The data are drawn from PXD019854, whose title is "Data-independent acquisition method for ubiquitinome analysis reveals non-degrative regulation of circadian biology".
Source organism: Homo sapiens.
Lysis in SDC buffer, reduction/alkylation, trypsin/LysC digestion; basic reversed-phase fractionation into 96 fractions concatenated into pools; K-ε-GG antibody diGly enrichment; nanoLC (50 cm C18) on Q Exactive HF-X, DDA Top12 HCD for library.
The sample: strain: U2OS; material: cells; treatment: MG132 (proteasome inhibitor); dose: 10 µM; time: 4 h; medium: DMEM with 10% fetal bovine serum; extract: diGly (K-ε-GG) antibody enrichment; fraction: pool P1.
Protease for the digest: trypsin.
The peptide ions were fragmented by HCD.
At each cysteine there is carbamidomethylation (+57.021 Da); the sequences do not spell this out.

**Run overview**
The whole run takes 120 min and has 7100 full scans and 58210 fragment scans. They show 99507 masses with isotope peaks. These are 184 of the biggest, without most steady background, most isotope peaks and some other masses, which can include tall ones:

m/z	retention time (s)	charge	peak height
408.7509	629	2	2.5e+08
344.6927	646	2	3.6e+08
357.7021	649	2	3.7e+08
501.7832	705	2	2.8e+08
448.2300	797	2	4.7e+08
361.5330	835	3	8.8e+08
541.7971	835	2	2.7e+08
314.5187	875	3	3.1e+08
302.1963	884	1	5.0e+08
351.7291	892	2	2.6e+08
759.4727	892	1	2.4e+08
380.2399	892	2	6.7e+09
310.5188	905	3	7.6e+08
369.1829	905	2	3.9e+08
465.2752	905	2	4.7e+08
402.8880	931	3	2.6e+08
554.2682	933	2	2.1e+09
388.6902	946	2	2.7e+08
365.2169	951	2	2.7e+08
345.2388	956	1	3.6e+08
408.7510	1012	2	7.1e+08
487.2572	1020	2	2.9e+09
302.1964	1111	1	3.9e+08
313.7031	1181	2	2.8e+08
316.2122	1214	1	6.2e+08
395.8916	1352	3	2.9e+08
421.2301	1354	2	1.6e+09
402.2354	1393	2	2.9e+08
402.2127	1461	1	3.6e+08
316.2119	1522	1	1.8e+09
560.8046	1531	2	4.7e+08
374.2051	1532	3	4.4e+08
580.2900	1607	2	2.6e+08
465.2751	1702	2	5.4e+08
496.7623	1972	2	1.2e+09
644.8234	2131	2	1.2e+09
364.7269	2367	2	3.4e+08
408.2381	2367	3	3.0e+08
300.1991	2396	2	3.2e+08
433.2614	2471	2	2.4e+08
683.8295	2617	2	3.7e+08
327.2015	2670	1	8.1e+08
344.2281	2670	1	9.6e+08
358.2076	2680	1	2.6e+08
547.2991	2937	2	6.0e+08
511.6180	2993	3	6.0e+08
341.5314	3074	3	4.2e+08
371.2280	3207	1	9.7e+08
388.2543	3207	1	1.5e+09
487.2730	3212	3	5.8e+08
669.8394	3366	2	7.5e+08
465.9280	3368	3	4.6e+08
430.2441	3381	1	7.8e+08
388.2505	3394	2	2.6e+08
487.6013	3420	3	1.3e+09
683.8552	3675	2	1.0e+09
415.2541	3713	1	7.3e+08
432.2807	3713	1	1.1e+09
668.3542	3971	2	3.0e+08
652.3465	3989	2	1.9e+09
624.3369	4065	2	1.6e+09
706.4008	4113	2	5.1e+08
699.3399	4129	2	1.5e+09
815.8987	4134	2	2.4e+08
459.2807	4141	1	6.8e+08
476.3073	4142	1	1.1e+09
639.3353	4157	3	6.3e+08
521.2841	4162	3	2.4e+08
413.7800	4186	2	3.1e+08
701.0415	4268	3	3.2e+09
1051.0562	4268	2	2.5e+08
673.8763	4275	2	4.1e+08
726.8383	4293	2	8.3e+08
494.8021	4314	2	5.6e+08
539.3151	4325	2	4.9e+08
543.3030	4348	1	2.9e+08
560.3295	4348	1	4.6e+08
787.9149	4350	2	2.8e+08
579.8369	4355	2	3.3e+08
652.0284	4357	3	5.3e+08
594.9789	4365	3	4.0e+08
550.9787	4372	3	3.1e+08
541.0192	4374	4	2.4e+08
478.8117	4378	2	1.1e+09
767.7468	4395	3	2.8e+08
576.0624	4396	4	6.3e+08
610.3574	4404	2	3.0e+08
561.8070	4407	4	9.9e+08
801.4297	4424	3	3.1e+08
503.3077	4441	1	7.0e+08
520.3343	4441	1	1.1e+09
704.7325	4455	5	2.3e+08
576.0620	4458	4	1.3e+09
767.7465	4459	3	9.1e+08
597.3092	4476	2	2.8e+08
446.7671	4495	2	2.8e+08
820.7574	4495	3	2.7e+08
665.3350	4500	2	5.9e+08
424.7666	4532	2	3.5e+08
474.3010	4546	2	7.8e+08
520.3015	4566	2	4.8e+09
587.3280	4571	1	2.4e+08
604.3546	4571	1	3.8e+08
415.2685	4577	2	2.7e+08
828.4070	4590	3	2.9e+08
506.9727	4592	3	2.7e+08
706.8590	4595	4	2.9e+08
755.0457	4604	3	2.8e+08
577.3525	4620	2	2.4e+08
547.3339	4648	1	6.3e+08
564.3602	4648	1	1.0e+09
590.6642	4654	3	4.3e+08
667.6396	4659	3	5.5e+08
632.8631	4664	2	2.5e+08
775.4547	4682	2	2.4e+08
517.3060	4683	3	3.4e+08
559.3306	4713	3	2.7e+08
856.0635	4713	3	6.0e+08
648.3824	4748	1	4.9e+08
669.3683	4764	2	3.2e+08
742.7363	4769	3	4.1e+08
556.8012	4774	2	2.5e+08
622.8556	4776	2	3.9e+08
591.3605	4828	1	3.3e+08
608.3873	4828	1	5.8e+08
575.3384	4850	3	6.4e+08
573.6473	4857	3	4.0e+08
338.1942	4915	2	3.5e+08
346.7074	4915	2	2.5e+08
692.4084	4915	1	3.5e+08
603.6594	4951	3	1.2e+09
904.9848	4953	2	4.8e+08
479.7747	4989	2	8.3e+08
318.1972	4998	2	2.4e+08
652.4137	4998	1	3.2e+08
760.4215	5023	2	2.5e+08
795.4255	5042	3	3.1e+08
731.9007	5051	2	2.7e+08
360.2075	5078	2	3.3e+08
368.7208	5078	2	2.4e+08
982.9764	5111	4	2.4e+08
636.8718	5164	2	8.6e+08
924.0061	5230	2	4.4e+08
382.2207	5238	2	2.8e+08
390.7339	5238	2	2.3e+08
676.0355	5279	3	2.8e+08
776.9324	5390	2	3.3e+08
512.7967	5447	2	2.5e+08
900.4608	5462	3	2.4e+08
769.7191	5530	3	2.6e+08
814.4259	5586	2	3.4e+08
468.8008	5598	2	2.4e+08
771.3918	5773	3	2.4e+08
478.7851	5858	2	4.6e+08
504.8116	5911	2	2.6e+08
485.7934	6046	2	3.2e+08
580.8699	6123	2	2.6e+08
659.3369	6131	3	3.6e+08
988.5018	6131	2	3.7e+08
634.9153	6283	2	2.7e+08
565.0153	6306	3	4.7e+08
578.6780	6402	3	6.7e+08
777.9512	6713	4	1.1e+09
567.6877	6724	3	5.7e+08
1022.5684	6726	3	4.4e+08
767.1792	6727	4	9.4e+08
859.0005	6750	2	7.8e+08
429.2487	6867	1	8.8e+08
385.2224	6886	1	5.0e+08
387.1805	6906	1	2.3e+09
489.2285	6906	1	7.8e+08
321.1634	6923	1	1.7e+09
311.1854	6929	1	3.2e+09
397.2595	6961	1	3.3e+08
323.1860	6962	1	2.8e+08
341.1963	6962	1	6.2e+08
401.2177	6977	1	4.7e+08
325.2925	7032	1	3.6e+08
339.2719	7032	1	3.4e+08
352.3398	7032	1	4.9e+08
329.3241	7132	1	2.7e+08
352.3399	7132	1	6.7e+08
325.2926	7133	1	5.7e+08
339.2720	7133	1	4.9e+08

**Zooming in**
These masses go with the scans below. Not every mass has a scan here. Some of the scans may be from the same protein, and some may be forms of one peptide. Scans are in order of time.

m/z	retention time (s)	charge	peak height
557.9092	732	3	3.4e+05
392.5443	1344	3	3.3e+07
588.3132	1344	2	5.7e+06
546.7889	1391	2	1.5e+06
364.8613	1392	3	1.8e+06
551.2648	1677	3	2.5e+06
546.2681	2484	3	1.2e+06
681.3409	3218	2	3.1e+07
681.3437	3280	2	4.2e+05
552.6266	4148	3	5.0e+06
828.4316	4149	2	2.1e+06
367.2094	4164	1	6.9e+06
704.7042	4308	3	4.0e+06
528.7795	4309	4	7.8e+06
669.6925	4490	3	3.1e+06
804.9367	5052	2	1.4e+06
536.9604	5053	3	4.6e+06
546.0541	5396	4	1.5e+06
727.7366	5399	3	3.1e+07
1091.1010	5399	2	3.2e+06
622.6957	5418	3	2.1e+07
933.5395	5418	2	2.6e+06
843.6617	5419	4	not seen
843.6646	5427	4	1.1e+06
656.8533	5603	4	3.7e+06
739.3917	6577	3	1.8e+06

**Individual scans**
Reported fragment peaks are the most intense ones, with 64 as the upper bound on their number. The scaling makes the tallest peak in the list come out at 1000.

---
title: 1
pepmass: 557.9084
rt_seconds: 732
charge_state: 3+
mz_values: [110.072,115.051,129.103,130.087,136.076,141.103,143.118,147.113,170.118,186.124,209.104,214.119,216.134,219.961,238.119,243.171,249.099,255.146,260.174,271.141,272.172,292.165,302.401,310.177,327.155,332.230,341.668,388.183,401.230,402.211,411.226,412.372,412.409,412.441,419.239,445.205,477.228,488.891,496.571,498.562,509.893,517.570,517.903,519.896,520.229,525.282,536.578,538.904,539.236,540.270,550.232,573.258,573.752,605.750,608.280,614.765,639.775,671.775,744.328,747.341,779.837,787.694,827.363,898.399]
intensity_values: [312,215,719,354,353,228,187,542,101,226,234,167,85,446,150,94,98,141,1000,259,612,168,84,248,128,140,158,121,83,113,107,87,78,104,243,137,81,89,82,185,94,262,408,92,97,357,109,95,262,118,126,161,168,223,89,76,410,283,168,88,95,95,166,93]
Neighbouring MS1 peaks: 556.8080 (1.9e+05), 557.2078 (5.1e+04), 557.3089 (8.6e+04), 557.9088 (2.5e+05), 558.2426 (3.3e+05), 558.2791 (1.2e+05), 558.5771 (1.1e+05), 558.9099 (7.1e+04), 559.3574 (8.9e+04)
Ion assignments:
147.113: y1+
310.177: y2+
411.226: y3+
540.270: y4+
744.328: y6+
550.232: y9++
671.775: y11++
445.205: b3+
129.103: y1-H2O+
130.087: y1-NH3+
292.165: y2-H2O+
827.363: y7-CH4SO+
898.399: y8-CH4SO+
605.750: y10-NH3++
639.775: y11-CH4SO++
536.578: parent-CH4SO+++
110.072: immonium H
136.076: immonium Y
Leading candidate: SK(+114.04)DQHAM(+15.99)GM(+15.99)ETYK
Confidence: 99%
Other candidates: none in contention

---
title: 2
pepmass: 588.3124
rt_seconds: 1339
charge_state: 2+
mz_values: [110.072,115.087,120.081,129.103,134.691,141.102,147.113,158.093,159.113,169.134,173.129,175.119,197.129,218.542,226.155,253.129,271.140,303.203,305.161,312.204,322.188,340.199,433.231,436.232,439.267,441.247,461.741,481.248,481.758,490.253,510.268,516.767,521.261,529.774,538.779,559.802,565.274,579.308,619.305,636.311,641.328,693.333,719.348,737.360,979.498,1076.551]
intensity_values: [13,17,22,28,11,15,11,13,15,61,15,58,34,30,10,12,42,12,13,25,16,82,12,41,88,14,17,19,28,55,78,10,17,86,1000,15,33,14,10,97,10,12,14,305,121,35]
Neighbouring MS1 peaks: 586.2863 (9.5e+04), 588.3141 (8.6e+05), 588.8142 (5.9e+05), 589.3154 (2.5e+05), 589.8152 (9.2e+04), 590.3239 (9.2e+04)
Ion assignments:
175.119: y1+
322.188: y2+
436.232: y3+
565.274: y4+
636.311: y5+
737.360: y6+
979.498: y7+
490.253: y7++
1076.551: y8+
538.779: y8++
197.129: b2+
439.267: b3+
158.093: y1-NH3+
305.161: y2-NH3+
719.348: y6-H2O+
481.248: y7-H2O++
529.774: y8-H2O++
169.134: a2+
579.308: parent-H2O++
312.204: internal PK(+114.04)-CO
340.199: internal PK(+114.04)
441.247: internal PK(+114.04)T
641.328: internal PK(+114.04)TAE
120.081: immonium F
Leading candidate: VPK(+114.04)TAENFR
Confidence: 99%
Other candidates: none in contention

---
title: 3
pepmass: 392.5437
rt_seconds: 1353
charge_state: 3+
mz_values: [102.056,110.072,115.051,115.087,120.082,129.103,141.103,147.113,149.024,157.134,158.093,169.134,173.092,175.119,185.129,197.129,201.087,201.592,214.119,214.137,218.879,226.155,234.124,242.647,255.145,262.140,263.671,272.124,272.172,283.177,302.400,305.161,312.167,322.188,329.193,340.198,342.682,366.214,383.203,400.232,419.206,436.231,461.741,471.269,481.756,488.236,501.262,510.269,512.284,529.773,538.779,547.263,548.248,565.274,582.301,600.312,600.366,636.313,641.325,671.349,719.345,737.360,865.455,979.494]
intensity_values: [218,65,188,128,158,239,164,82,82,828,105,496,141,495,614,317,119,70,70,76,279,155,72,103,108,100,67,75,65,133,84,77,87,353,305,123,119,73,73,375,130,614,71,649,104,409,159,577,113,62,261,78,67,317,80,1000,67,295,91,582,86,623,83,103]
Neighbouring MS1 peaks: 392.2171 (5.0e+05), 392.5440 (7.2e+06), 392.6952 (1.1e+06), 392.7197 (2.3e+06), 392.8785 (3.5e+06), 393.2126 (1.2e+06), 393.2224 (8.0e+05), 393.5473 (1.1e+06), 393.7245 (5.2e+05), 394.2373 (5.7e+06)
The same neutral mass as scan 2, at another charge and at about the same time. The peaks in common include scan 2's y1+, y2+, y3+, y4+, y5+, y6+, y7+ and y8++.
Ion assignments:
175.119: y1+
322.188: y2+
436.231: y3+
565.274: y4+
636.313: y5+
737.360: y6+
979.494: y7+
538.779: y8++
197.129: b2+
501.262: b8++
158.093: y1-NH3+
305.161: y2-NH3+
419.206: y3-NH3+
547.263: y4-H2O+
548.248: y4-NH3+
719.345: y6-H2O+
529.773: y8-H2O++
169.134: a2+
512.284: internal PK(+114.04)TA
641.325: internal PK(+114.04)TAE
102.056: immonium E
120.082: immonium F
Leading candidate: VPK(+114.04)TAENFR
Confidence: 99%
Other candidates: none in contention

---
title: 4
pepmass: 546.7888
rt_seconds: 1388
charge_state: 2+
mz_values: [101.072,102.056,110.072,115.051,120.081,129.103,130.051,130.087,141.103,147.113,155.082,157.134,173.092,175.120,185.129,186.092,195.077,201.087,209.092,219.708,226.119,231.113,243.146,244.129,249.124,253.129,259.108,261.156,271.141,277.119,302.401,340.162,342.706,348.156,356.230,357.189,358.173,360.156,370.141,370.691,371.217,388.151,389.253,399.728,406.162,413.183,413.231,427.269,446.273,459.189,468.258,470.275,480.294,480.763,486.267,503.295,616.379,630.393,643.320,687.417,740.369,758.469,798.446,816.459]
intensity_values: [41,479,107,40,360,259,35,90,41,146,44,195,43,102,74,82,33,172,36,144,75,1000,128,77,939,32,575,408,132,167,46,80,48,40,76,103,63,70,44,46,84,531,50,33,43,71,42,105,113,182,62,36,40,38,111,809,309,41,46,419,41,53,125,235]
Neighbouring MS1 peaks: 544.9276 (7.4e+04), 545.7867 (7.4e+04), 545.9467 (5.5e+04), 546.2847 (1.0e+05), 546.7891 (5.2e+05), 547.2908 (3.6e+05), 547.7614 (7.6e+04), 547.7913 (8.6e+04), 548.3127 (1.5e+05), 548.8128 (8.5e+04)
Ion assignments:
147.113: y1+
261.156: y2+
503.295: y3+
616.379: y4+
687.417: y5+
816.459: y6+
277.119: b2+
406.162: b3+
129.103: y1-H2O+
130.087: y1-NH3+
243.146: y2-H2O+
244.129: y2-NH3+
486.267: y3-NH3+
798.446: y6-H2O+
399.728: y6-H2O++
259.108: b2-H2O+
388.151: b3-H2O+
459.189: b4-H2O+
102.056: a1+
249.124: a2+
157.134: internal AI-CO
173.092: internal EA-CO
185.129: internal AI
201.087: internal EA
348.156: internal FEA
356.230: internal IK(+114.04)
357.189: internal K(+114.04)N
427.269: internal AIK(+114.04)
470.275: internal IK(+114.04)N
120.081: immonium F
Leading candidate: EFEAIK(+114.04)NK
Confidence: 99%
Other candidates: none in contention

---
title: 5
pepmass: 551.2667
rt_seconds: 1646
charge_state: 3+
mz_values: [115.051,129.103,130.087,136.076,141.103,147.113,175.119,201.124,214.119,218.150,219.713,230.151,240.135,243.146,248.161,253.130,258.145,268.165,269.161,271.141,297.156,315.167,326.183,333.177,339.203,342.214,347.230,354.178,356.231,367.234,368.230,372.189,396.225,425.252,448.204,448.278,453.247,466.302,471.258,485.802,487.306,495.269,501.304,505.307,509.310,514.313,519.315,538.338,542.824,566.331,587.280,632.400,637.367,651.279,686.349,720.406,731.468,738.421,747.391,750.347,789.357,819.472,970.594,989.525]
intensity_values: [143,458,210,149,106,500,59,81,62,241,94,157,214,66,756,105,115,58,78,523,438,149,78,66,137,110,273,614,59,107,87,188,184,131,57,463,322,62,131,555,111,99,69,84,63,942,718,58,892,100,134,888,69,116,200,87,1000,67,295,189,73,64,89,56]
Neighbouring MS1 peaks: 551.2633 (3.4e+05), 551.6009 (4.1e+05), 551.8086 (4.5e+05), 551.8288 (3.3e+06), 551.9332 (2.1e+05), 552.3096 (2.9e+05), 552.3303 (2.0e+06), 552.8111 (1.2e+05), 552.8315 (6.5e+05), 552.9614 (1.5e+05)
Ion assignments:
175.119: y1+
651.279: y5+
750.347: y6+
342.214: b2+
471.258: b3+
789.357: b6+
587.280: y5-CH4SO+
686.349: y6-CH4SO+
453.247: b3-H2O+
Leading candidate: VK(+114.04)EGM(+15.99)NIVEAM(+15.99)ER
Confidence: 80%
Other candidates: none in contention

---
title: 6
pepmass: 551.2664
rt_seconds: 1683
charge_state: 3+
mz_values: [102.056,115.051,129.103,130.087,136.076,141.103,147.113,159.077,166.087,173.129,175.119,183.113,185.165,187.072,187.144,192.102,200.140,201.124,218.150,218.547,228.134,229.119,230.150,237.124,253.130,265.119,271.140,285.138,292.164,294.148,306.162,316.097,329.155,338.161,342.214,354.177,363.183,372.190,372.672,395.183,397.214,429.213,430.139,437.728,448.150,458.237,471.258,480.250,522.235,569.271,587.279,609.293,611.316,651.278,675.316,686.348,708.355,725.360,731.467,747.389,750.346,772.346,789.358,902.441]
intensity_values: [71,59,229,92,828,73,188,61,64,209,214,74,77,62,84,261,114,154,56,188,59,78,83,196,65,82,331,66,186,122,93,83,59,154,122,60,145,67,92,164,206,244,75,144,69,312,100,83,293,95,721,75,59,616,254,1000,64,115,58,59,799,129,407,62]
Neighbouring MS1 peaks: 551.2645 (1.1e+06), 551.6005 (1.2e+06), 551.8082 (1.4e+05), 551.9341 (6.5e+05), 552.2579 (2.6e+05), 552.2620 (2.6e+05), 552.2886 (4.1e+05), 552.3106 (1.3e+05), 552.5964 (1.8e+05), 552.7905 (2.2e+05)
Ion assignments:
175.119: y1+
522.235: y4+
651.278: y5+
750.346: y6+
342.214: b2+
471.258: b3+
675.316: b5+
338.161: b5++
789.358: b6+
395.183: b6++
902.441: b7+
458.237: y4-CH4SO+
587.279: y5-CH4SO+
686.348: y6-CH4SO+
611.316: b5-CH4SO+
329.155: b5-H2O++
725.360: b6-CH4SO+
429.213: internal K(+114.04)EG
448.150: internal EGM(+15.99)N
102.056: immonium E
Leading candidate: VK(+114.04)EGM(+15.99)NIVEAM(+15.99)ER
Confidence: 99%
Other candidates: none in contention

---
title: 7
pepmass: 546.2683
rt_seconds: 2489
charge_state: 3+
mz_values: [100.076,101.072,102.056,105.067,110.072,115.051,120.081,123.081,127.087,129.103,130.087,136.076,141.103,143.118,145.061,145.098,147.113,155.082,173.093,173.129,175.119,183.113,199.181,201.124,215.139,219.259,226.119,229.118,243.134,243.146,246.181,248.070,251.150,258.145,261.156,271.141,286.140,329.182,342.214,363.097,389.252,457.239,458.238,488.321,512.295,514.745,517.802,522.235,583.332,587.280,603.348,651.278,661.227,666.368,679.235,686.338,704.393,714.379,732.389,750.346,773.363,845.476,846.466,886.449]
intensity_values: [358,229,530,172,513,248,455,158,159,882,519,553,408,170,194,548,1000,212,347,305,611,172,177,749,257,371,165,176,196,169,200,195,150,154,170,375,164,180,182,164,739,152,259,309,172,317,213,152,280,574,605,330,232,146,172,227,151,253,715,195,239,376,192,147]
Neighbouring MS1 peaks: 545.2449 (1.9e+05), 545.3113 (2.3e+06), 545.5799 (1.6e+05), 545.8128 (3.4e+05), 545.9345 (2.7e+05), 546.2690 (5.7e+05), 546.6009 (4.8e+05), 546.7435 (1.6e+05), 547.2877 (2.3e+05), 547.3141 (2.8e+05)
Ion assignments:
175.119: y1+
522.235: y4+
651.278: y5+
750.346: y6+
342.214: b2+
773.363: b6+
886.449: b7+
458.238: y4-CH4SO+
587.280: y5-CH4SO+
102.056: immonium E
Leading candidate: VK(+114.04)EGMNIVEAM(+15.99)ER selected as M+1
Confidence: 85%
Other candidates: none in contention

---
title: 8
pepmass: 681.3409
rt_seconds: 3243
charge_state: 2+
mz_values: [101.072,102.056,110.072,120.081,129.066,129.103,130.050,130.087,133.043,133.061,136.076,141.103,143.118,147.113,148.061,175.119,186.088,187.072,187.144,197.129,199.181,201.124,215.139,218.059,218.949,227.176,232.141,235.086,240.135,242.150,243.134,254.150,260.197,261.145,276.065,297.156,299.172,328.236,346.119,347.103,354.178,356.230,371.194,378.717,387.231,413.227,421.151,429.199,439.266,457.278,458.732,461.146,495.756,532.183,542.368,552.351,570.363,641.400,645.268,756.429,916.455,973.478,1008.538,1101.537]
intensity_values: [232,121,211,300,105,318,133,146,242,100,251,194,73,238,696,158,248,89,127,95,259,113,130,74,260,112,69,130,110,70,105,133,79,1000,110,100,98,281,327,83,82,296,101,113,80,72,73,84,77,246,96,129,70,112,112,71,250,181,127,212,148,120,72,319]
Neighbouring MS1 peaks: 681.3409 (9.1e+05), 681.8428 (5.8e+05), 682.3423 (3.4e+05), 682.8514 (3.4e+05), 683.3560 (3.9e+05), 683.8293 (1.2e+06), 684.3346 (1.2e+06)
Ion assignments:
148.061: y1+
261.145: y2+
356.230: b2+
457.278: b3+
570.363: b4+
641.400: b5+
756.429: b6+
378.717: b6++
916.455: b7+
458.732: b7++
973.478: b8+
1101.537: b9+
130.050: y1-H2O+
243.134: y2-H2O+
371.194: y3-H2O+
429.199: y4-NH3+
439.266: b3-H2O+
552.351: b4-H2O+
328.236: a2+
542.368: a4+
186.088: internal GQ
187.072: internal AD
187.144: internal IT-CO
197.129: internal IT-H2O
215.139: internal IT
218.059: internal CG
242.150: internal QL
276.065: internal DC
299.172: internal GQL
346.119: internal CGQ
347.103: internal ADC
461.146: internal DCGQ
101.072: immonium Q
102.056: immonium E
133.043: immonium C(cam)
Leading candidate: K(+114.04)ITIADCGQLE
Confidence: 99%
Other candidates: none in contention

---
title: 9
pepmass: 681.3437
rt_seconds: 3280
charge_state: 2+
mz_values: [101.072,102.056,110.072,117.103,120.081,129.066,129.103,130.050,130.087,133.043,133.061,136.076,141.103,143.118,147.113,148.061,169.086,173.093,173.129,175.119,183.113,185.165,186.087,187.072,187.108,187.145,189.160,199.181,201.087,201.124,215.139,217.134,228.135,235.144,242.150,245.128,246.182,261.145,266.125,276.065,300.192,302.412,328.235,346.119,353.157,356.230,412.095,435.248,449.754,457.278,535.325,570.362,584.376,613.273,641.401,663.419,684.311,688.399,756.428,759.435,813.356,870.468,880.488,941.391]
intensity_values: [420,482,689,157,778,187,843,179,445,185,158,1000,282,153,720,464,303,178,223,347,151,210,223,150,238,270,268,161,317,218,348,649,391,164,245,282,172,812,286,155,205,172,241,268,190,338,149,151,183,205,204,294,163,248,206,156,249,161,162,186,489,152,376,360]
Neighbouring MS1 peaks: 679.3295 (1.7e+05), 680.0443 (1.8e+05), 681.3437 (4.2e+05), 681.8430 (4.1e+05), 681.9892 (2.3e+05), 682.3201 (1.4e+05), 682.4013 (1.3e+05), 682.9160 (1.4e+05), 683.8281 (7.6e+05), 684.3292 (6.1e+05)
Same precursor as scan 8. Recurring here: that scan's b2+, b3+, b4+, b5+, b6+, y1+ and y2+.
Ion assignments:
148.061: y1+
261.145: y2+
356.230: b2+
457.278: b3+
570.362: b4+
641.401: b5+
756.428: b6+
130.050: y1-H2O+
328.235: a2+
101.072: immonium Q
102.056: immonium E
133.043: immonium C(cam)
Leading candidate: K(+114.04)ITIADCGQLE
Confidence: 90%
Other candidates: none in contention

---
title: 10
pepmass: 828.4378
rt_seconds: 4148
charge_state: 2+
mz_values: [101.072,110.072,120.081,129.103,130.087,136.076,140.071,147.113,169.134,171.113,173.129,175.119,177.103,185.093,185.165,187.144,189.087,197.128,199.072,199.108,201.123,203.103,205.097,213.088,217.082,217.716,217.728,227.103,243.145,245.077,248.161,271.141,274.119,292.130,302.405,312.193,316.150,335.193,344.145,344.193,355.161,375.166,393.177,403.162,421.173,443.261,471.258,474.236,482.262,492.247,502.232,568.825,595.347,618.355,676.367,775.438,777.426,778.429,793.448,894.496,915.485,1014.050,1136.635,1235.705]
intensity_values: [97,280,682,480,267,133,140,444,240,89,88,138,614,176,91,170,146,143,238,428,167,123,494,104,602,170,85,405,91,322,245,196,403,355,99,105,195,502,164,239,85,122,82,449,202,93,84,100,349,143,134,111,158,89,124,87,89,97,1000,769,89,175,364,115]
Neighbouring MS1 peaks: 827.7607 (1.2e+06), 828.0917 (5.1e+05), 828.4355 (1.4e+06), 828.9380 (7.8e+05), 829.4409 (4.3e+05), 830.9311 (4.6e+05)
Ion assignments:
147.113: y1+
248.161: y2+
335.193: y3+
482.262: y4+
595.347: y5+
793.448: y7+
894.496: y8+
1136.635: y9+
568.825: y9++
1235.705: y10+
618.355: y10++
205.097: b2+
292.130: b3+
421.173: b4+
129.103: y1-H2O+
130.087: y1-NH3+
775.438: y7-H2O+
274.119: b3-H2O+
403.162: b4-H2O+
502.232: b5-H2O+
177.103: a2+
393.177: a4+
171.113: internal TP-CO
189.087: internal ST
199.072: internal SE-H2O
199.108: internal TP
217.082: internal SE
312.193: internal PTL
316.150: internal SEV
344.193: internal K(+114.04)T
443.261: internal VK(+114.04)T
471.258: internal EVK(+114.04)
120.081: immonium F
Leading candidate: GFSEVK(+114.04)TPTLFSTK
Confidence: 99%
Other candidates: none in contention

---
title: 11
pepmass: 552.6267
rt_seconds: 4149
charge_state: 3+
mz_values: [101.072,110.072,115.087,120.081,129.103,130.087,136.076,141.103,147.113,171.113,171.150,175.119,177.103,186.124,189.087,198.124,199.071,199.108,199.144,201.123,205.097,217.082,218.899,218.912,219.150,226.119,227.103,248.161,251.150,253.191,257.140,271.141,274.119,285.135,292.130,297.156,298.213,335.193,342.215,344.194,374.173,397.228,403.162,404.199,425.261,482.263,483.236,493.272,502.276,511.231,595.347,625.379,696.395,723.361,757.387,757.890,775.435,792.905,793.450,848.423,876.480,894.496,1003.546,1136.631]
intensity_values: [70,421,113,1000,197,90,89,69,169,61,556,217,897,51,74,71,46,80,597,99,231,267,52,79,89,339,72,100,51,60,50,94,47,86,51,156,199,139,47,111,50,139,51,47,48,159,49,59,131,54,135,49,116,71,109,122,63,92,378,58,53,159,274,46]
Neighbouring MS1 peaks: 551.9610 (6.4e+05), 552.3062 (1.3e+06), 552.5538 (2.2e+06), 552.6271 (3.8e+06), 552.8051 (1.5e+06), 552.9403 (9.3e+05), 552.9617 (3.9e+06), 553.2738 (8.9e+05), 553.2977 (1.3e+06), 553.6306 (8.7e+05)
The same neutral mass as scan 10, at another charge and at about the same time. The peaks in common include scan 10's y1+, y2+, y3+, y4+, y5+, y7+, y8+ and y9+.
Ion assignments:
147.113: y1+
248.161: y2+
335.193: y3+
482.263: y4+
595.347: y5+
696.395: y6+
793.450: y7+
397.228: y7++
894.496: y8+
1136.631: y9+
205.097: b2+
292.130: b3+
129.103: y1-H2O+
130.087: y1-NH3+
775.435: y7-H2O+
876.480: y8-H2O+
274.119: b3-H2O+
403.162: b4-H2O+
177.103: a2+
171.113: internal TP-CO
189.087: internal ST
199.071: internal SE-H2O
199.108: internal TP
217.082: internal SE
342.215: internal VK(+114.04)
344.194: internal K(+114.04)T
120.081: immonium F
Leading candidate: GFSEVK(+114.04)TPTLFSTK
Confidence: 99%
Other candidates: none in contention

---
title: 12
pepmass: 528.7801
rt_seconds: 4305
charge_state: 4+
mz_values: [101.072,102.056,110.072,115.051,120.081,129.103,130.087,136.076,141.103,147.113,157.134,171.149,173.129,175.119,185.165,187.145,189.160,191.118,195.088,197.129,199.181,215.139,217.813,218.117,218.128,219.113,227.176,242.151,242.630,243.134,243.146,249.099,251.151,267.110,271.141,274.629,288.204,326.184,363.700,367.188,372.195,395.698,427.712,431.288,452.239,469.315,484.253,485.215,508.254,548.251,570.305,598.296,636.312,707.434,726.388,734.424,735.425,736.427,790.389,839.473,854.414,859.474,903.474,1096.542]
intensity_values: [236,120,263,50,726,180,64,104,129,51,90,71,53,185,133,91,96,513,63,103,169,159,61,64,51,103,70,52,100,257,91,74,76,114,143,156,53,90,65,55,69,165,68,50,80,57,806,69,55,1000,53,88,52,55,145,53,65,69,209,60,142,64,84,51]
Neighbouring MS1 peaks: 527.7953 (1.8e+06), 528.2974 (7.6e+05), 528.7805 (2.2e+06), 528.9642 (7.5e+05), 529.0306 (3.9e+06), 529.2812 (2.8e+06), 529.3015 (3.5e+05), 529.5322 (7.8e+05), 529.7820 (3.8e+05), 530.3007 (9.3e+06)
Ion assignments:
175.119: y1+
548.251: y4+
274.629: y4++
790.389: y5+
395.698: y5++
903.474: y6+
452.239: y6++
219.113: b2+
485.215: b4+
598.296: b5+
854.414: b7+
427.712: b7++
484.253: b8++
1096.542: b9+
242.630: y4-CH4SO++
726.388: y5-CH4SO+
363.700: y5-CH4SO++
839.473: y6-CH4SO+
191.118: a2+
570.305: a5+
199.181: internal LI-CO
215.139: internal LE-CO
227.176: internal LI
242.151: internal LQ
243.134: internal LE
249.099: internal EH-H2O
251.151: internal HL
267.110: internal EH
469.315: internal LIK(+114.04)
508.254: internal EHLQ
101.072: immonium Q
102.056: immonium E
110.072: immonium H
120.081: immonium F
Leading candidate: AFEHLQQLELIK(+114.04)PM(+15.99)ER
Confidence: 99%
Other candidates: none in contention

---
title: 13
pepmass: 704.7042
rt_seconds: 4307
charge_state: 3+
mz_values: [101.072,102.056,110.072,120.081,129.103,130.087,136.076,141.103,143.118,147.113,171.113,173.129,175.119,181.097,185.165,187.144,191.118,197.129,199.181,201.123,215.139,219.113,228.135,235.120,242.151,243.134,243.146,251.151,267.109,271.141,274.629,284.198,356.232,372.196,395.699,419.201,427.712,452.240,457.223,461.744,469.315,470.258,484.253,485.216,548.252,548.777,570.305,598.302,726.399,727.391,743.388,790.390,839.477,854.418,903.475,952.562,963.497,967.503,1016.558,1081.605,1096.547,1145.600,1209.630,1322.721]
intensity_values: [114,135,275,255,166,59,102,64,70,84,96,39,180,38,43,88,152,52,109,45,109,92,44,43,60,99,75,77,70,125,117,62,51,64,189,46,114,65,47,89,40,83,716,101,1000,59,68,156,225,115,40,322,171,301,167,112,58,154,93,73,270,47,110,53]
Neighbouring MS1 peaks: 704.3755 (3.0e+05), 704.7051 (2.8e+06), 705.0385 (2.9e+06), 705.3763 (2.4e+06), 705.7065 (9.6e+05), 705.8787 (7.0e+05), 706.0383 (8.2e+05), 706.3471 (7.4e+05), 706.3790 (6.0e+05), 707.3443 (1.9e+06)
Same neutral mass as scan 12, in a different charge state and at about the same time. The peaks in common include that scan's b9+, y1+, y4+, y4++, y5+, y5++, y6+ and y6++.
Ion assignments:
175.119: y1+
548.252: y4+
274.629: y4++
790.390: y5+
395.699: y5++
903.475: y6+
452.240: y6++
1016.558: y7+
1145.600: y8+
219.113: b2+
485.216: b4+
598.302: b5+
854.418: b7+
427.712: b7++
967.503: b8+
484.253: b8++
1096.547: b9+
548.777: b9++
1209.630: b10+
1322.721: b11+
839.477: y6-CH4SO+
952.562: y7-CH4SO+
1081.605: y8-CH4SO+
419.201: b7-NH3++
191.118: a2+
457.223: a4+
570.305: a5+
215.139: internal LE-CO
242.151: internal LQ
243.134: internal LE
251.151: internal HL
267.109: internal EH
356.232: internal IK(+114.04)
469.315: internal LIK(+114.04)
101.072: immonium Q
102.056: immonium E
110.072: immonium H
120.081: immonium F
Leading candidate: AFEHLQQLELIK(+114.04)PM(+15.99)ER
Confidence: 99%
Other candidates: none in contention

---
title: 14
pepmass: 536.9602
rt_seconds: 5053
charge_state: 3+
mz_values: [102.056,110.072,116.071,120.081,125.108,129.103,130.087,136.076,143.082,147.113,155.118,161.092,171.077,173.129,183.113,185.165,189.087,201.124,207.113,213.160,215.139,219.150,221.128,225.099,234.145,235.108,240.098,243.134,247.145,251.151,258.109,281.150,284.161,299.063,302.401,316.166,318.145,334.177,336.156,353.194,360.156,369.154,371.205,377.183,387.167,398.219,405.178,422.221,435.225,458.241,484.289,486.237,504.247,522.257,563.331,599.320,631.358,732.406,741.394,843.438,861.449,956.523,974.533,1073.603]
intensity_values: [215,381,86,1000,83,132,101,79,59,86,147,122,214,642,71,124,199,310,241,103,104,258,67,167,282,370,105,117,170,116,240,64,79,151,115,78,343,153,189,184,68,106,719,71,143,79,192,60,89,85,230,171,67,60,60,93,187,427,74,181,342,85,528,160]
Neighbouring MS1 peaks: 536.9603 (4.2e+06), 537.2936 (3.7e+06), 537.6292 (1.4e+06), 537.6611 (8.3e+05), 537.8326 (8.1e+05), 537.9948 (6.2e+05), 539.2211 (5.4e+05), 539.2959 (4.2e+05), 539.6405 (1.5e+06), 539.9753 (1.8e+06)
Ion assignments:
147.113: y1+
234.145: y2+
371.205: y3+
484.289: y4+
631.358: y5+
732.406: y6+
861.449: y7+
974.533: y8+
1073.603: y9+
201.124: b2+
129.103: y1-H2O+
130.087: y1-NH3+
353.194: y3-H2O+
843.438: y7-H2O+
422.221: y7-H2O++
956.523: y8-H2O+
183.113: b2-H2O+
284.161: b3-H2O+
173.129: a2+
161.092: internal ST-CO
171.077: internal ST-H2O
185.165: internal VL-CO
189.087: internal ST
207.113: internal SF-CO
213.160: internal VL
215.139: internal LE-CO
219.150: internal FV-CO
225.099: internal HS
235.108: internal SF
243.134: internal LE
247.145: internal FV
251.151: internal IH
316.166: internal SFV-H2O
318.145: internal TSF-H2O
334.177: internal SFV
336.156: internal TSF
398.219: internal FIH
435.225: internal TSFV
102.056: immonium E
110.072: immonium H
120.081: immonium F
Leading candidate: LSTSFVLETFIHSK
Confidence: 99%
Other candidates: none in contention

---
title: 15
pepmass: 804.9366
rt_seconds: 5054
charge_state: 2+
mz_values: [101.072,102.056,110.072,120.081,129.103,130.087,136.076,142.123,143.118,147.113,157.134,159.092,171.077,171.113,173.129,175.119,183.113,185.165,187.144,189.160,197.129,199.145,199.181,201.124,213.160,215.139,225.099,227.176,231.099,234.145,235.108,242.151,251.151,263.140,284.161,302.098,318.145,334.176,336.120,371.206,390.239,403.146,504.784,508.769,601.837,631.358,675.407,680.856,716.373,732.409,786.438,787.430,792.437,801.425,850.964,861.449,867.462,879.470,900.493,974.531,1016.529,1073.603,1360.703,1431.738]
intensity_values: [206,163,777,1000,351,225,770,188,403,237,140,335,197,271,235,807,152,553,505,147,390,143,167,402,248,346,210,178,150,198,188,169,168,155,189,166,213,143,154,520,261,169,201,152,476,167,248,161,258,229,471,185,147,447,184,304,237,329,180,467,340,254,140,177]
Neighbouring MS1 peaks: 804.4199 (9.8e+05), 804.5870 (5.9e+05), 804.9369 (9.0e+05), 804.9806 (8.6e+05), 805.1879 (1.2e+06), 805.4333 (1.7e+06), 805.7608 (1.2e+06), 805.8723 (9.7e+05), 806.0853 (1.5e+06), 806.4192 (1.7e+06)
The same neutral mass as scan 14, at another charge and at about the same time. The peaks in common include scan 14's y1+, y2+, y3+, y5+, y6+, y7+, y8+ and y9+.
Ion assignments:
147.113: y1+
234.145: y2+
371.206: y3+
631.358: y5+
732.409: y6+
861.449: y7+
974.531: y8+
1073.603: y9+
201.124: b2+
129.103: y1-H2O+
130.087: y1-NH3+
601.837: y10-H2O++
183.113: b2-H2O+
284.161: b3-H2O+
173.129: a2+
334.176: internal SFV
102.056: immonium E
110.072: immonium H
120.081: immonium F
Leading candidate: LSTSFVLETFIHSK
Confidence: 99%
Other candidates: none in contention
Likely also present: ITEGDVVVGIASSGLHSNGFSLVR (3+, m/z 805.43): y1+ 175.119, b2+ 215.139, y7+ 792.437, y8+ 879.470, y9+ 1016.529, y13+ 1360.703, y14+ 1431.738

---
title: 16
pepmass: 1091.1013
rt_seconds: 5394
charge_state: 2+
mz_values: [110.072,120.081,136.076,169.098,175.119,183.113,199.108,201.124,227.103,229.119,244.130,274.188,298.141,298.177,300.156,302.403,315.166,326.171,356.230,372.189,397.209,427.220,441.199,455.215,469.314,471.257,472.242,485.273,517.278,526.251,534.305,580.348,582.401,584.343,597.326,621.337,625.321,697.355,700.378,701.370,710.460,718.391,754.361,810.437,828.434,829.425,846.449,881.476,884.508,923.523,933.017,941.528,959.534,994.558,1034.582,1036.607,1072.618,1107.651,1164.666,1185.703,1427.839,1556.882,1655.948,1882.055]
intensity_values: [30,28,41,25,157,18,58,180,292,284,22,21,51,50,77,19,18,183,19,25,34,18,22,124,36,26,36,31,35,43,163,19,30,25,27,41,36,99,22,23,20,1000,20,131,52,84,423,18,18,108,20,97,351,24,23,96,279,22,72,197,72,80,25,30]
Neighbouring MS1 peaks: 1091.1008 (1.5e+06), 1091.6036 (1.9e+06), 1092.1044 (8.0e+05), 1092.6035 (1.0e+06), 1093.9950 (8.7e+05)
Ion assignments:
175.119: y1+
274.188: y2+
534.305: y4+
621.337: y5+
718.391: y6+
846.449: y7+
959.534: y8+
1072.618: y9+
1185.703: y10+
1427.839: y11+
1556.882: y12+
1655.948: y13+
1882.055: y15+
941.528: y15++
229.119: b2+
300.156: b3+
397.209: b4+
526.251: b5+
625.321: b6+
754.361: b7+
517.278: y4-NH3+
700.378: y6-H2O+
701.370: y6-NH3+
828.434: y7-H2O+
829.425: y7-NH3+
933.017: y15-NH3++
201.124: a2+
597.326: a6+
169.098: internal AP
199.108: internal PE-CO
227.103: internal PE
298.141: internal APE
326.171: internal PEV
356.230: internal K(+114.04)L
372.189: internal EK(+114.04)
455.215: internal PEVE
469.314: internal K(+114.04)LL
471.257: internal VEK(+114.04)
485.273: internal EK(+114.04)L
582.401: internal K(+114.04)LLL
584.343: internal VEK(+114.04)L
697.355: internal PEVEK(+114.04)
810.437: internal PEVEK(+114.04)L
136.076: immonium Y
Leading candidate: DLAPEVEK(+114.04)LLLQPSPYVR
Confidence: 99%
Other candidates: none in contention

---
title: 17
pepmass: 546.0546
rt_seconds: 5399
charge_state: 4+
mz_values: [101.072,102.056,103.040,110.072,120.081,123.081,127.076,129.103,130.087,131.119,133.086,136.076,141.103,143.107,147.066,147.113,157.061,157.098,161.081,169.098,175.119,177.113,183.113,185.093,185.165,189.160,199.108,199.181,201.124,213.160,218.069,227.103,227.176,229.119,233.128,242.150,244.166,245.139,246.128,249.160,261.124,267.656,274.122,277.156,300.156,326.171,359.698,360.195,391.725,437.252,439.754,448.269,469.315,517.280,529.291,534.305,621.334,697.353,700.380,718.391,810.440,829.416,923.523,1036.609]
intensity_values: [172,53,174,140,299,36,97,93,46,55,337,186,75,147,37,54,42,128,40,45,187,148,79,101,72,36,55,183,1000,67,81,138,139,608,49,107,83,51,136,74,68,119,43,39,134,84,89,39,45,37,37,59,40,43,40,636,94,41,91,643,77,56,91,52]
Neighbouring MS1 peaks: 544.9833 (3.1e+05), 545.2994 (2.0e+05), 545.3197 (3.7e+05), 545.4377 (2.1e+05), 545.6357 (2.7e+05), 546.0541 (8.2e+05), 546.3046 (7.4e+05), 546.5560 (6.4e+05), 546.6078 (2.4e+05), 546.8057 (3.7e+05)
The same neutral mass as scan 16, at another charge and at about the same time. Recurring here: that scan's b2+, b3+, y1+, y4+, y5+ and y6+.
Ion assignments:
175.119: y1+
437.252: y3+
534.305: y4+
267.656: y4++
621.334: y5+
718.391: y6+
359.698: y6++
229.119: b2+
300.156: b3+
517.280: y4-NH3+
700.380: y6-H2O+
829.416: y7-NH3+
201.124: a2+
141.103: internal AP-CO
157.098: internal PS-CO
169.098: internal AP
185.093: internal PS
199.108: internal PE-CO
199.181: internal LL-CO
227.103: internal PE
227.176: internal LL
233.128: internal PY-CO
242.150: internal LQ
261.124: internal PY
326.171: internal PEV
360.195: internal PYV
469.315: internal K(+114.04)LL
697.353: internal PEVEK(+114.04)
810.440: internal PEVEK(+114.04)L
101.072: immonium Q
102.056: immonium E
136.076: immonium Y
Leading candidate: DLAPEVEK(+114.04)LLLQPSPYVR
Confidence: 90%
Other candidates: none in contention

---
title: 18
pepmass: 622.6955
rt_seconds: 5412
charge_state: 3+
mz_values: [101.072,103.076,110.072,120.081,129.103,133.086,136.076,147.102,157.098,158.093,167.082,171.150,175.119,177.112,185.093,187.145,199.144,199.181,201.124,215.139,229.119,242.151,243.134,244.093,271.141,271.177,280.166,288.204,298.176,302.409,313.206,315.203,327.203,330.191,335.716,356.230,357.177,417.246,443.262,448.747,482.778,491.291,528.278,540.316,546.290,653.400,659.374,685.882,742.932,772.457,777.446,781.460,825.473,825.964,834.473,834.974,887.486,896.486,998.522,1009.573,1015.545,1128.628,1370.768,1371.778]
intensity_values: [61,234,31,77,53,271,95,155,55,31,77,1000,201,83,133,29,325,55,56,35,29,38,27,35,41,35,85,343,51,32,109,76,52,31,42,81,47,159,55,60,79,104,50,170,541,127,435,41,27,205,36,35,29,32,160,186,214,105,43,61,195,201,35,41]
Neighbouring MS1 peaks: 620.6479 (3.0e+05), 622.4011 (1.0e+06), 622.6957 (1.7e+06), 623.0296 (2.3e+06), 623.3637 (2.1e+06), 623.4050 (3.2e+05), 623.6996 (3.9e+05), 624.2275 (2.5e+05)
Ion assignments:
175.119: y1+
288.204: y2+
417.246: y3+
546.290: y4+
659.374: y5+
330.191: y5++
772.457: y6+
887.486: y7+
1015.545: y8+
1128.628: y9+
1370.768: y10+
685.882: y10++
834.473: y13++
199.144: b2+
158.093: y1-NH3+
271.177: y2-NH3+
528.278: y4-H2O+
998.522: y8-NH3+
825.473: y13-H2O++
825.964: y13-NH3++
171.150: a2+
157.098: internal PS-CO
167.082: internal PS-H2O
185.093: internal PS
201.124: internal SL
215.139: internal IE-CO
229.119: internal DL
242.151: internal LQ
243.134: internal IE
244.093: internal QD
280.166: internal PSL-H2O
298.176: internal PSL
356.230: internal LK(+114.04)
357.177: internal LQD
443.262: internal SLK(+114.04)
540.316: internal PSLK(+114.04)
653.400: internal PSLK(+114.04)L
781.460: internal PSLK(+114.04)LQ
101.072: immonium Q
834.974: y13++ isotope
1371.778: y10+ isotope
Leading candidate: VVPSLK(+114.04)LQDLIEEIR
Confidence: 99%
Other candidates: none in contention

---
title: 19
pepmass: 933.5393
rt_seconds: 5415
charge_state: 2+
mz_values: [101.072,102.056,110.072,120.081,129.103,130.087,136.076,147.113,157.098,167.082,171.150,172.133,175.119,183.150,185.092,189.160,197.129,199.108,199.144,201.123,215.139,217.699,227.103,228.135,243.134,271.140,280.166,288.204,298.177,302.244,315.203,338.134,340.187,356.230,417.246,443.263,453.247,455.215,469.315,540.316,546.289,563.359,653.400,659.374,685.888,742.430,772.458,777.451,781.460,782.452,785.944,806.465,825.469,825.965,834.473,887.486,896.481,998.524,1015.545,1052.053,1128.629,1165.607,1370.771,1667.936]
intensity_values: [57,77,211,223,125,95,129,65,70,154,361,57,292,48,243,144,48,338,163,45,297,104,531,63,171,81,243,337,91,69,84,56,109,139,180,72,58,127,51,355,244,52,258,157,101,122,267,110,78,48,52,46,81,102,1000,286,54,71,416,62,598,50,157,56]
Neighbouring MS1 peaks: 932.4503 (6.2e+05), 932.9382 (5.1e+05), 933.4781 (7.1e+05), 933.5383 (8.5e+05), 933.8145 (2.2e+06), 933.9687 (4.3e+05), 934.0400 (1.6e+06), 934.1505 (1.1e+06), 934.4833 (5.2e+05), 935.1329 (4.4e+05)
The same neutral mass as scan 18, at another charge and at about the same time. The peaks in common include that scan's y5+, y6+, y7+, y8+, y9+, y10+, y10++ and y13++.
Ion assignments:
175.119: y1+
288.204: y2+
417.246: y3+
546.289: y4+
659.374: y5+
772.458: y6+
887.486: y7+
1015.545: y8+
1128.629: y9+
1370.771: y10+
685.888: y10++
742.430: y11++
785.944: y12++
1667.936: y13+
834.473: y13++
199.144: b2+
998.524: y8-NH3+
825.469: y13-H2O++
825.965: y13-NH3++
171.150: a2+
157.098: internal PS-CO
167.082: internal PS-H2O
185.092: internal PS
197.129: internal VP
201.123: internal SL
215.139: internal IE-CO
243.134: internal IE
280.166: internal PSL-H2O
298.177: internal PSL
356.230: internal LK(+114.04)
443.263: internal SLK(+114.04)
469.315: internal LK(+114.04)L
540.316: internal PSLK(+114.04)
653.400: internal PSLK(+114.04)L
781.460: internal PSLK(+114.04)LQ
101.072: immonium Q
102.056: immonium E
Leading candidate: VVPSLK(+114.04)LQDLIEEIR
Confidence: 99%
Other candidates: none in contention

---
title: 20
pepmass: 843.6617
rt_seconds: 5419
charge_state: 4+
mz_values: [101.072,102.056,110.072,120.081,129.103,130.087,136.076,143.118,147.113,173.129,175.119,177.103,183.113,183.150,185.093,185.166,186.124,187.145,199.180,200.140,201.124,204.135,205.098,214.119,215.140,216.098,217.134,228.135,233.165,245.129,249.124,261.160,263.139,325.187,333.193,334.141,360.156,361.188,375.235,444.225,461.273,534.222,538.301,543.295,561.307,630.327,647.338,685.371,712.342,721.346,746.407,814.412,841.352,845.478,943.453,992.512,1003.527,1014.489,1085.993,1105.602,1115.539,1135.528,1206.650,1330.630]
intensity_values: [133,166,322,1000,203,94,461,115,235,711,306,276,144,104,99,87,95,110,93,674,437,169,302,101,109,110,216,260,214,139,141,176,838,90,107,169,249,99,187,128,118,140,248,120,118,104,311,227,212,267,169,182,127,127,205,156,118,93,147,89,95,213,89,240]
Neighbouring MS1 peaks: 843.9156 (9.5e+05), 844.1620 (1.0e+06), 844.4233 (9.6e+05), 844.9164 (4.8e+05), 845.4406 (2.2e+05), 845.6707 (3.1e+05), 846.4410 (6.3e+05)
Ion assignments:
175.119: y1+
375.235: y3+
538.301: y4+
685.371: y5+
814.412: y6+
943.453: y7+
1014.489: y8+
1115.539: y9+
1330.630: y11+
1085.993: y18++
1135.528: y19++
201.124: b2+
561.307: b6+
1003.527: b10+
183.113: b2-H2O+
444.225: b5-H2O+
543.295: b6-H2O+
173.129: a2+
186.124: internal NV-CO
187.145: internal IT-CO
214.119: internal NV
215.140: internal IT
216.098: internal TN
233.165: internal LF-CO
261.160: internal LF
361.188: internal FGGV
101.072: immonium Q
102.056: immonium E
110.072: immonium H
120.081: immonium F
136.076: immonium Y
Leading candidate: SLFGGVITNNVVSLDCEHVSQTAEEFYTVR
Confidence: 90%
Other candidates: none in contention
Likely also present: GFEFTLM(+15.99)VVGESGLGK (2+, m/z 843.93): y1+ 147.113, y2+ 204.135, b2+ 205.098, b3+ 334.141, y5+ 461.273, y7+ 647.338, y8+ 746.407, y9+ 845.478, y10+ 992.512, y11+ 1105.602, y12+ 1206.650

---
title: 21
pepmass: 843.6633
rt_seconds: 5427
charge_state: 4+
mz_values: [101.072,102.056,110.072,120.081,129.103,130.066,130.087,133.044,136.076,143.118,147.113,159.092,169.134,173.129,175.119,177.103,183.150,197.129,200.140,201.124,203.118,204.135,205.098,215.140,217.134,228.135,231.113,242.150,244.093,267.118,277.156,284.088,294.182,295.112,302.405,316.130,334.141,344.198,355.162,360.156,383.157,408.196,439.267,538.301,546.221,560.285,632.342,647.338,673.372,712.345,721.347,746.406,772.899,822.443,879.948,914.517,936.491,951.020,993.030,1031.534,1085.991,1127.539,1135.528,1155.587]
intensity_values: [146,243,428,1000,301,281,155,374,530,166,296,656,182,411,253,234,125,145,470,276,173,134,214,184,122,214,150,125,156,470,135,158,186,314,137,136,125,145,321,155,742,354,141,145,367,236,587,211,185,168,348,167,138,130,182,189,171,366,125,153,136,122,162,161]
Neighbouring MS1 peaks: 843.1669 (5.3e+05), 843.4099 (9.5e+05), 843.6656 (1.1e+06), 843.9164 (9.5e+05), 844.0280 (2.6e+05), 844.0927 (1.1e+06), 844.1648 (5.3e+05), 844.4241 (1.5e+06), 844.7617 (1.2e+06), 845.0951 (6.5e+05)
The same precursor as scan 20 and at about the same time. Recurring here: scan 20's b2+, y1+, y4+, y18++ and y19++.
Ion assignments:
175.119: y1+
538.301: y4+
1085.991: y18++
1135.528: y19++
201.124: b2+
173.129: a2+
101.072: immonium Q
102.056: immonium E
110.072: immonium H
120.081: immonium F
133.044: immonium C(cam)
136.076: immonium Y
Leading candidate: SLFGGVITNNVVSLDCEHVSQTAEEFYTVR
Confidence: 60%
Other candidates: none in contention

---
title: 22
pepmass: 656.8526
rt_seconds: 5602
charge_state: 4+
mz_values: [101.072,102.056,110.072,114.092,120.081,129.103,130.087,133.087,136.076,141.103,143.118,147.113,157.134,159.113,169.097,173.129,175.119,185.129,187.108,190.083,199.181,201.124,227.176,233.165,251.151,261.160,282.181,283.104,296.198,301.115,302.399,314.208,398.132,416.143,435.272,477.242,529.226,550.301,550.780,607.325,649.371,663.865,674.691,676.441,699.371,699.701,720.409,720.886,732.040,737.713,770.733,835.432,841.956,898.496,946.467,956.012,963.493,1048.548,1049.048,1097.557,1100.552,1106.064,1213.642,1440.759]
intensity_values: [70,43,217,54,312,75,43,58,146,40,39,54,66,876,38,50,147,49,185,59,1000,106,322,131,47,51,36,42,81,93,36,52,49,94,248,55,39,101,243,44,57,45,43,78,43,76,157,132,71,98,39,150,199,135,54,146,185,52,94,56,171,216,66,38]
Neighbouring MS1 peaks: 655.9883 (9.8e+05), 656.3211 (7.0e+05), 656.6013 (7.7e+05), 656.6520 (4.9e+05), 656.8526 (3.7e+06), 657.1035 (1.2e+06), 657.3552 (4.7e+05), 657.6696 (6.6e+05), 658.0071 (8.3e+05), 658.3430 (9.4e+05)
Ion assignments: nothing assigned
Leading candidate: none found

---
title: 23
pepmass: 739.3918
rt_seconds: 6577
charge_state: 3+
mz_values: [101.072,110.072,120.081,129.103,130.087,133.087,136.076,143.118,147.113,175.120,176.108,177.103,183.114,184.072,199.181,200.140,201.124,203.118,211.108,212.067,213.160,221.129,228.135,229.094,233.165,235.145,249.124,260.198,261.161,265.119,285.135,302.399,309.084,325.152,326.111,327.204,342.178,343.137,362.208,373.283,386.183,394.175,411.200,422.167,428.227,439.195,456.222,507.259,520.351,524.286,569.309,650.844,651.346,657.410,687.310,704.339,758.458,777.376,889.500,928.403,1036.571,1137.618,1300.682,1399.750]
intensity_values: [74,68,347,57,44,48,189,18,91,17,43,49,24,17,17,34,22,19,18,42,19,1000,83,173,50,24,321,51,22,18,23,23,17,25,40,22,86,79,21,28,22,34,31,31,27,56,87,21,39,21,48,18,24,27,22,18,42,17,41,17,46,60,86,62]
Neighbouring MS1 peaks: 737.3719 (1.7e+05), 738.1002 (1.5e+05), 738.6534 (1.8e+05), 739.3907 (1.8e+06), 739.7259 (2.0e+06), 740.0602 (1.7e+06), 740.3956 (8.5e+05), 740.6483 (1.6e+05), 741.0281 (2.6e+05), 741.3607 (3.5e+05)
Ion assignments:
147.113: y1+
260.198: y2+
373.283: y3+
520.351: y4+
657.410: y5+
758.458: y6+
889.500: y7+
1036.571: y8+
1137.618: y9+
569.309: y9++
1300.682: y10+
650.844: y10++
1399.750: y11+
249.124: b2+
362.208: b3+
704.339: b6+
129.103: y1-H2O+
130.087: y1-NH3+
687.310: b6-NH3+
221.129: a2+
200.140: internal LN-CO
213.160: internal IV
228.135: internal LN
229.094: internal NN
233.165: internal FL-CO
261.161: internal FL
265.119: internal YT
285.135: internal HF
327.204: internal NIV
342.178: internal LNN
343.137: internal NNN
386.183: internal THF
456.222: internal LNNN
110.072: immonium H
120.081: immonium F
136.076: immonium Y
651.346: y10++ isotope
Leading candidate: TFLNNNIVYTFMTHFLLK
Confidence: 99%
Other candidates: none in contention

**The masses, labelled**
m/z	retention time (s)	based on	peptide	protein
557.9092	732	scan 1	SK(+114.04)DQHAM(+15.99)GM(+15.99)ETYK	USP34
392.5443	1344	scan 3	VPK(+114.04)TAENFR	PPIA (or a close relative)
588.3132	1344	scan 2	VPK(+114.04)TAENFR	PPIA (or a close relative)
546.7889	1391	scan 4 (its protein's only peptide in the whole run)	EFEAIK(+114.04)NK	TTC21B (rests on one peptide)
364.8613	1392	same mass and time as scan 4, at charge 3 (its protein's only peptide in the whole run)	EFEAIK(+114.04)NK	TTC21B (rests on one peptide)
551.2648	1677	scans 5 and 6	VK(+114.04)EGM(+15.99)NIVEAM(+15.99)ER	PPIA
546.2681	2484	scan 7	VK(+114.04)EGMNIVEAM(+15.99)ER selected as M+1	PPIA
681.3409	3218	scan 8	K(+114.04)ITIADCGQLE	PPIA
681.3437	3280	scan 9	K(+114.04)ITIADCGQLE	PPIA
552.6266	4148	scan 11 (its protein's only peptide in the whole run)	GFSEVK(+114.04)TPTLFSTK	TARS2 (rests on one peptide)
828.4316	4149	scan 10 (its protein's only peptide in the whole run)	GFSEVK(+114.04)TPTLFSTK	TARS2 (rests on one peptide)
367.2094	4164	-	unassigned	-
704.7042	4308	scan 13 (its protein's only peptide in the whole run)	AFEHLQQLELIK(+114.04)PM(+15.99)ER	ORC4 (rests on one peptide)
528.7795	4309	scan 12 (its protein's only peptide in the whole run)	AFEHLQQLELIK(+114.04)PM(+15.99)ER	ORC4 (rests on one peptide)
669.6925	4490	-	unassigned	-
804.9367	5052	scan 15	LSTSFVLETFIHSK	USP34
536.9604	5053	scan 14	LSTSFVLETFIHSK	USP34
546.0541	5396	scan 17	DLAPEVEK(+114.04)LLLQPSPYVR	AP1G2
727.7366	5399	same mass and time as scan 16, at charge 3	DLAPEVEK(+114.04)LLLQPSPYVR	AP1G2
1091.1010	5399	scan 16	DLAPEVEK(+114.04)LLLQPSPYVR	AP1G2
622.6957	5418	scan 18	VVPSLK(+114.04)LQDLIEEIR	AP1G2
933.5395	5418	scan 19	VVPSLK(+114.04)LQDLIEEIR	AP1G2
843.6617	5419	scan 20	SLFGGVITNNVVSLDCEHVSQTAEEFYTVR	USP34
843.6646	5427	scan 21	SLFGGVITNNVVSLDCEHVSQTAEEFYTVR (uncertain)	USP34, if the peptide is right
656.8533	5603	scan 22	unassigned	-
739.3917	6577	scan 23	TFLNNNIVYTFMTHFLLK	USP34

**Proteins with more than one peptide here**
- Scans 1, 14, 15, 20 and 23: 4 peptides of Ubiquitin carboxyl-terminal hydrolase 34 (USP34, Q70CQ2). These scans cover residues 1038-1050, 2003-2032, 2307-2320 and 3226-3243 of its 3546 residues. Scan 21 may belong here too.
- Scans 2, 3, 6, 7, 8 and 9: 3 peptides of Peptidyl-prolyl cis-trans isomerase A (PPIA, P62937). These scans cover residues 29-37, 132-144 and 155-165 of its 165 residues. 1 of the peptides could also come from a close relative. Scan 5 may belong here too.
- Scans 16, 17, 18 and 19: 2 peptides of AP-1 complex subunit gamma-like 2 (AP1G2, O75843). These scans cover residues 2-16 and 138-155 of its 785 residues.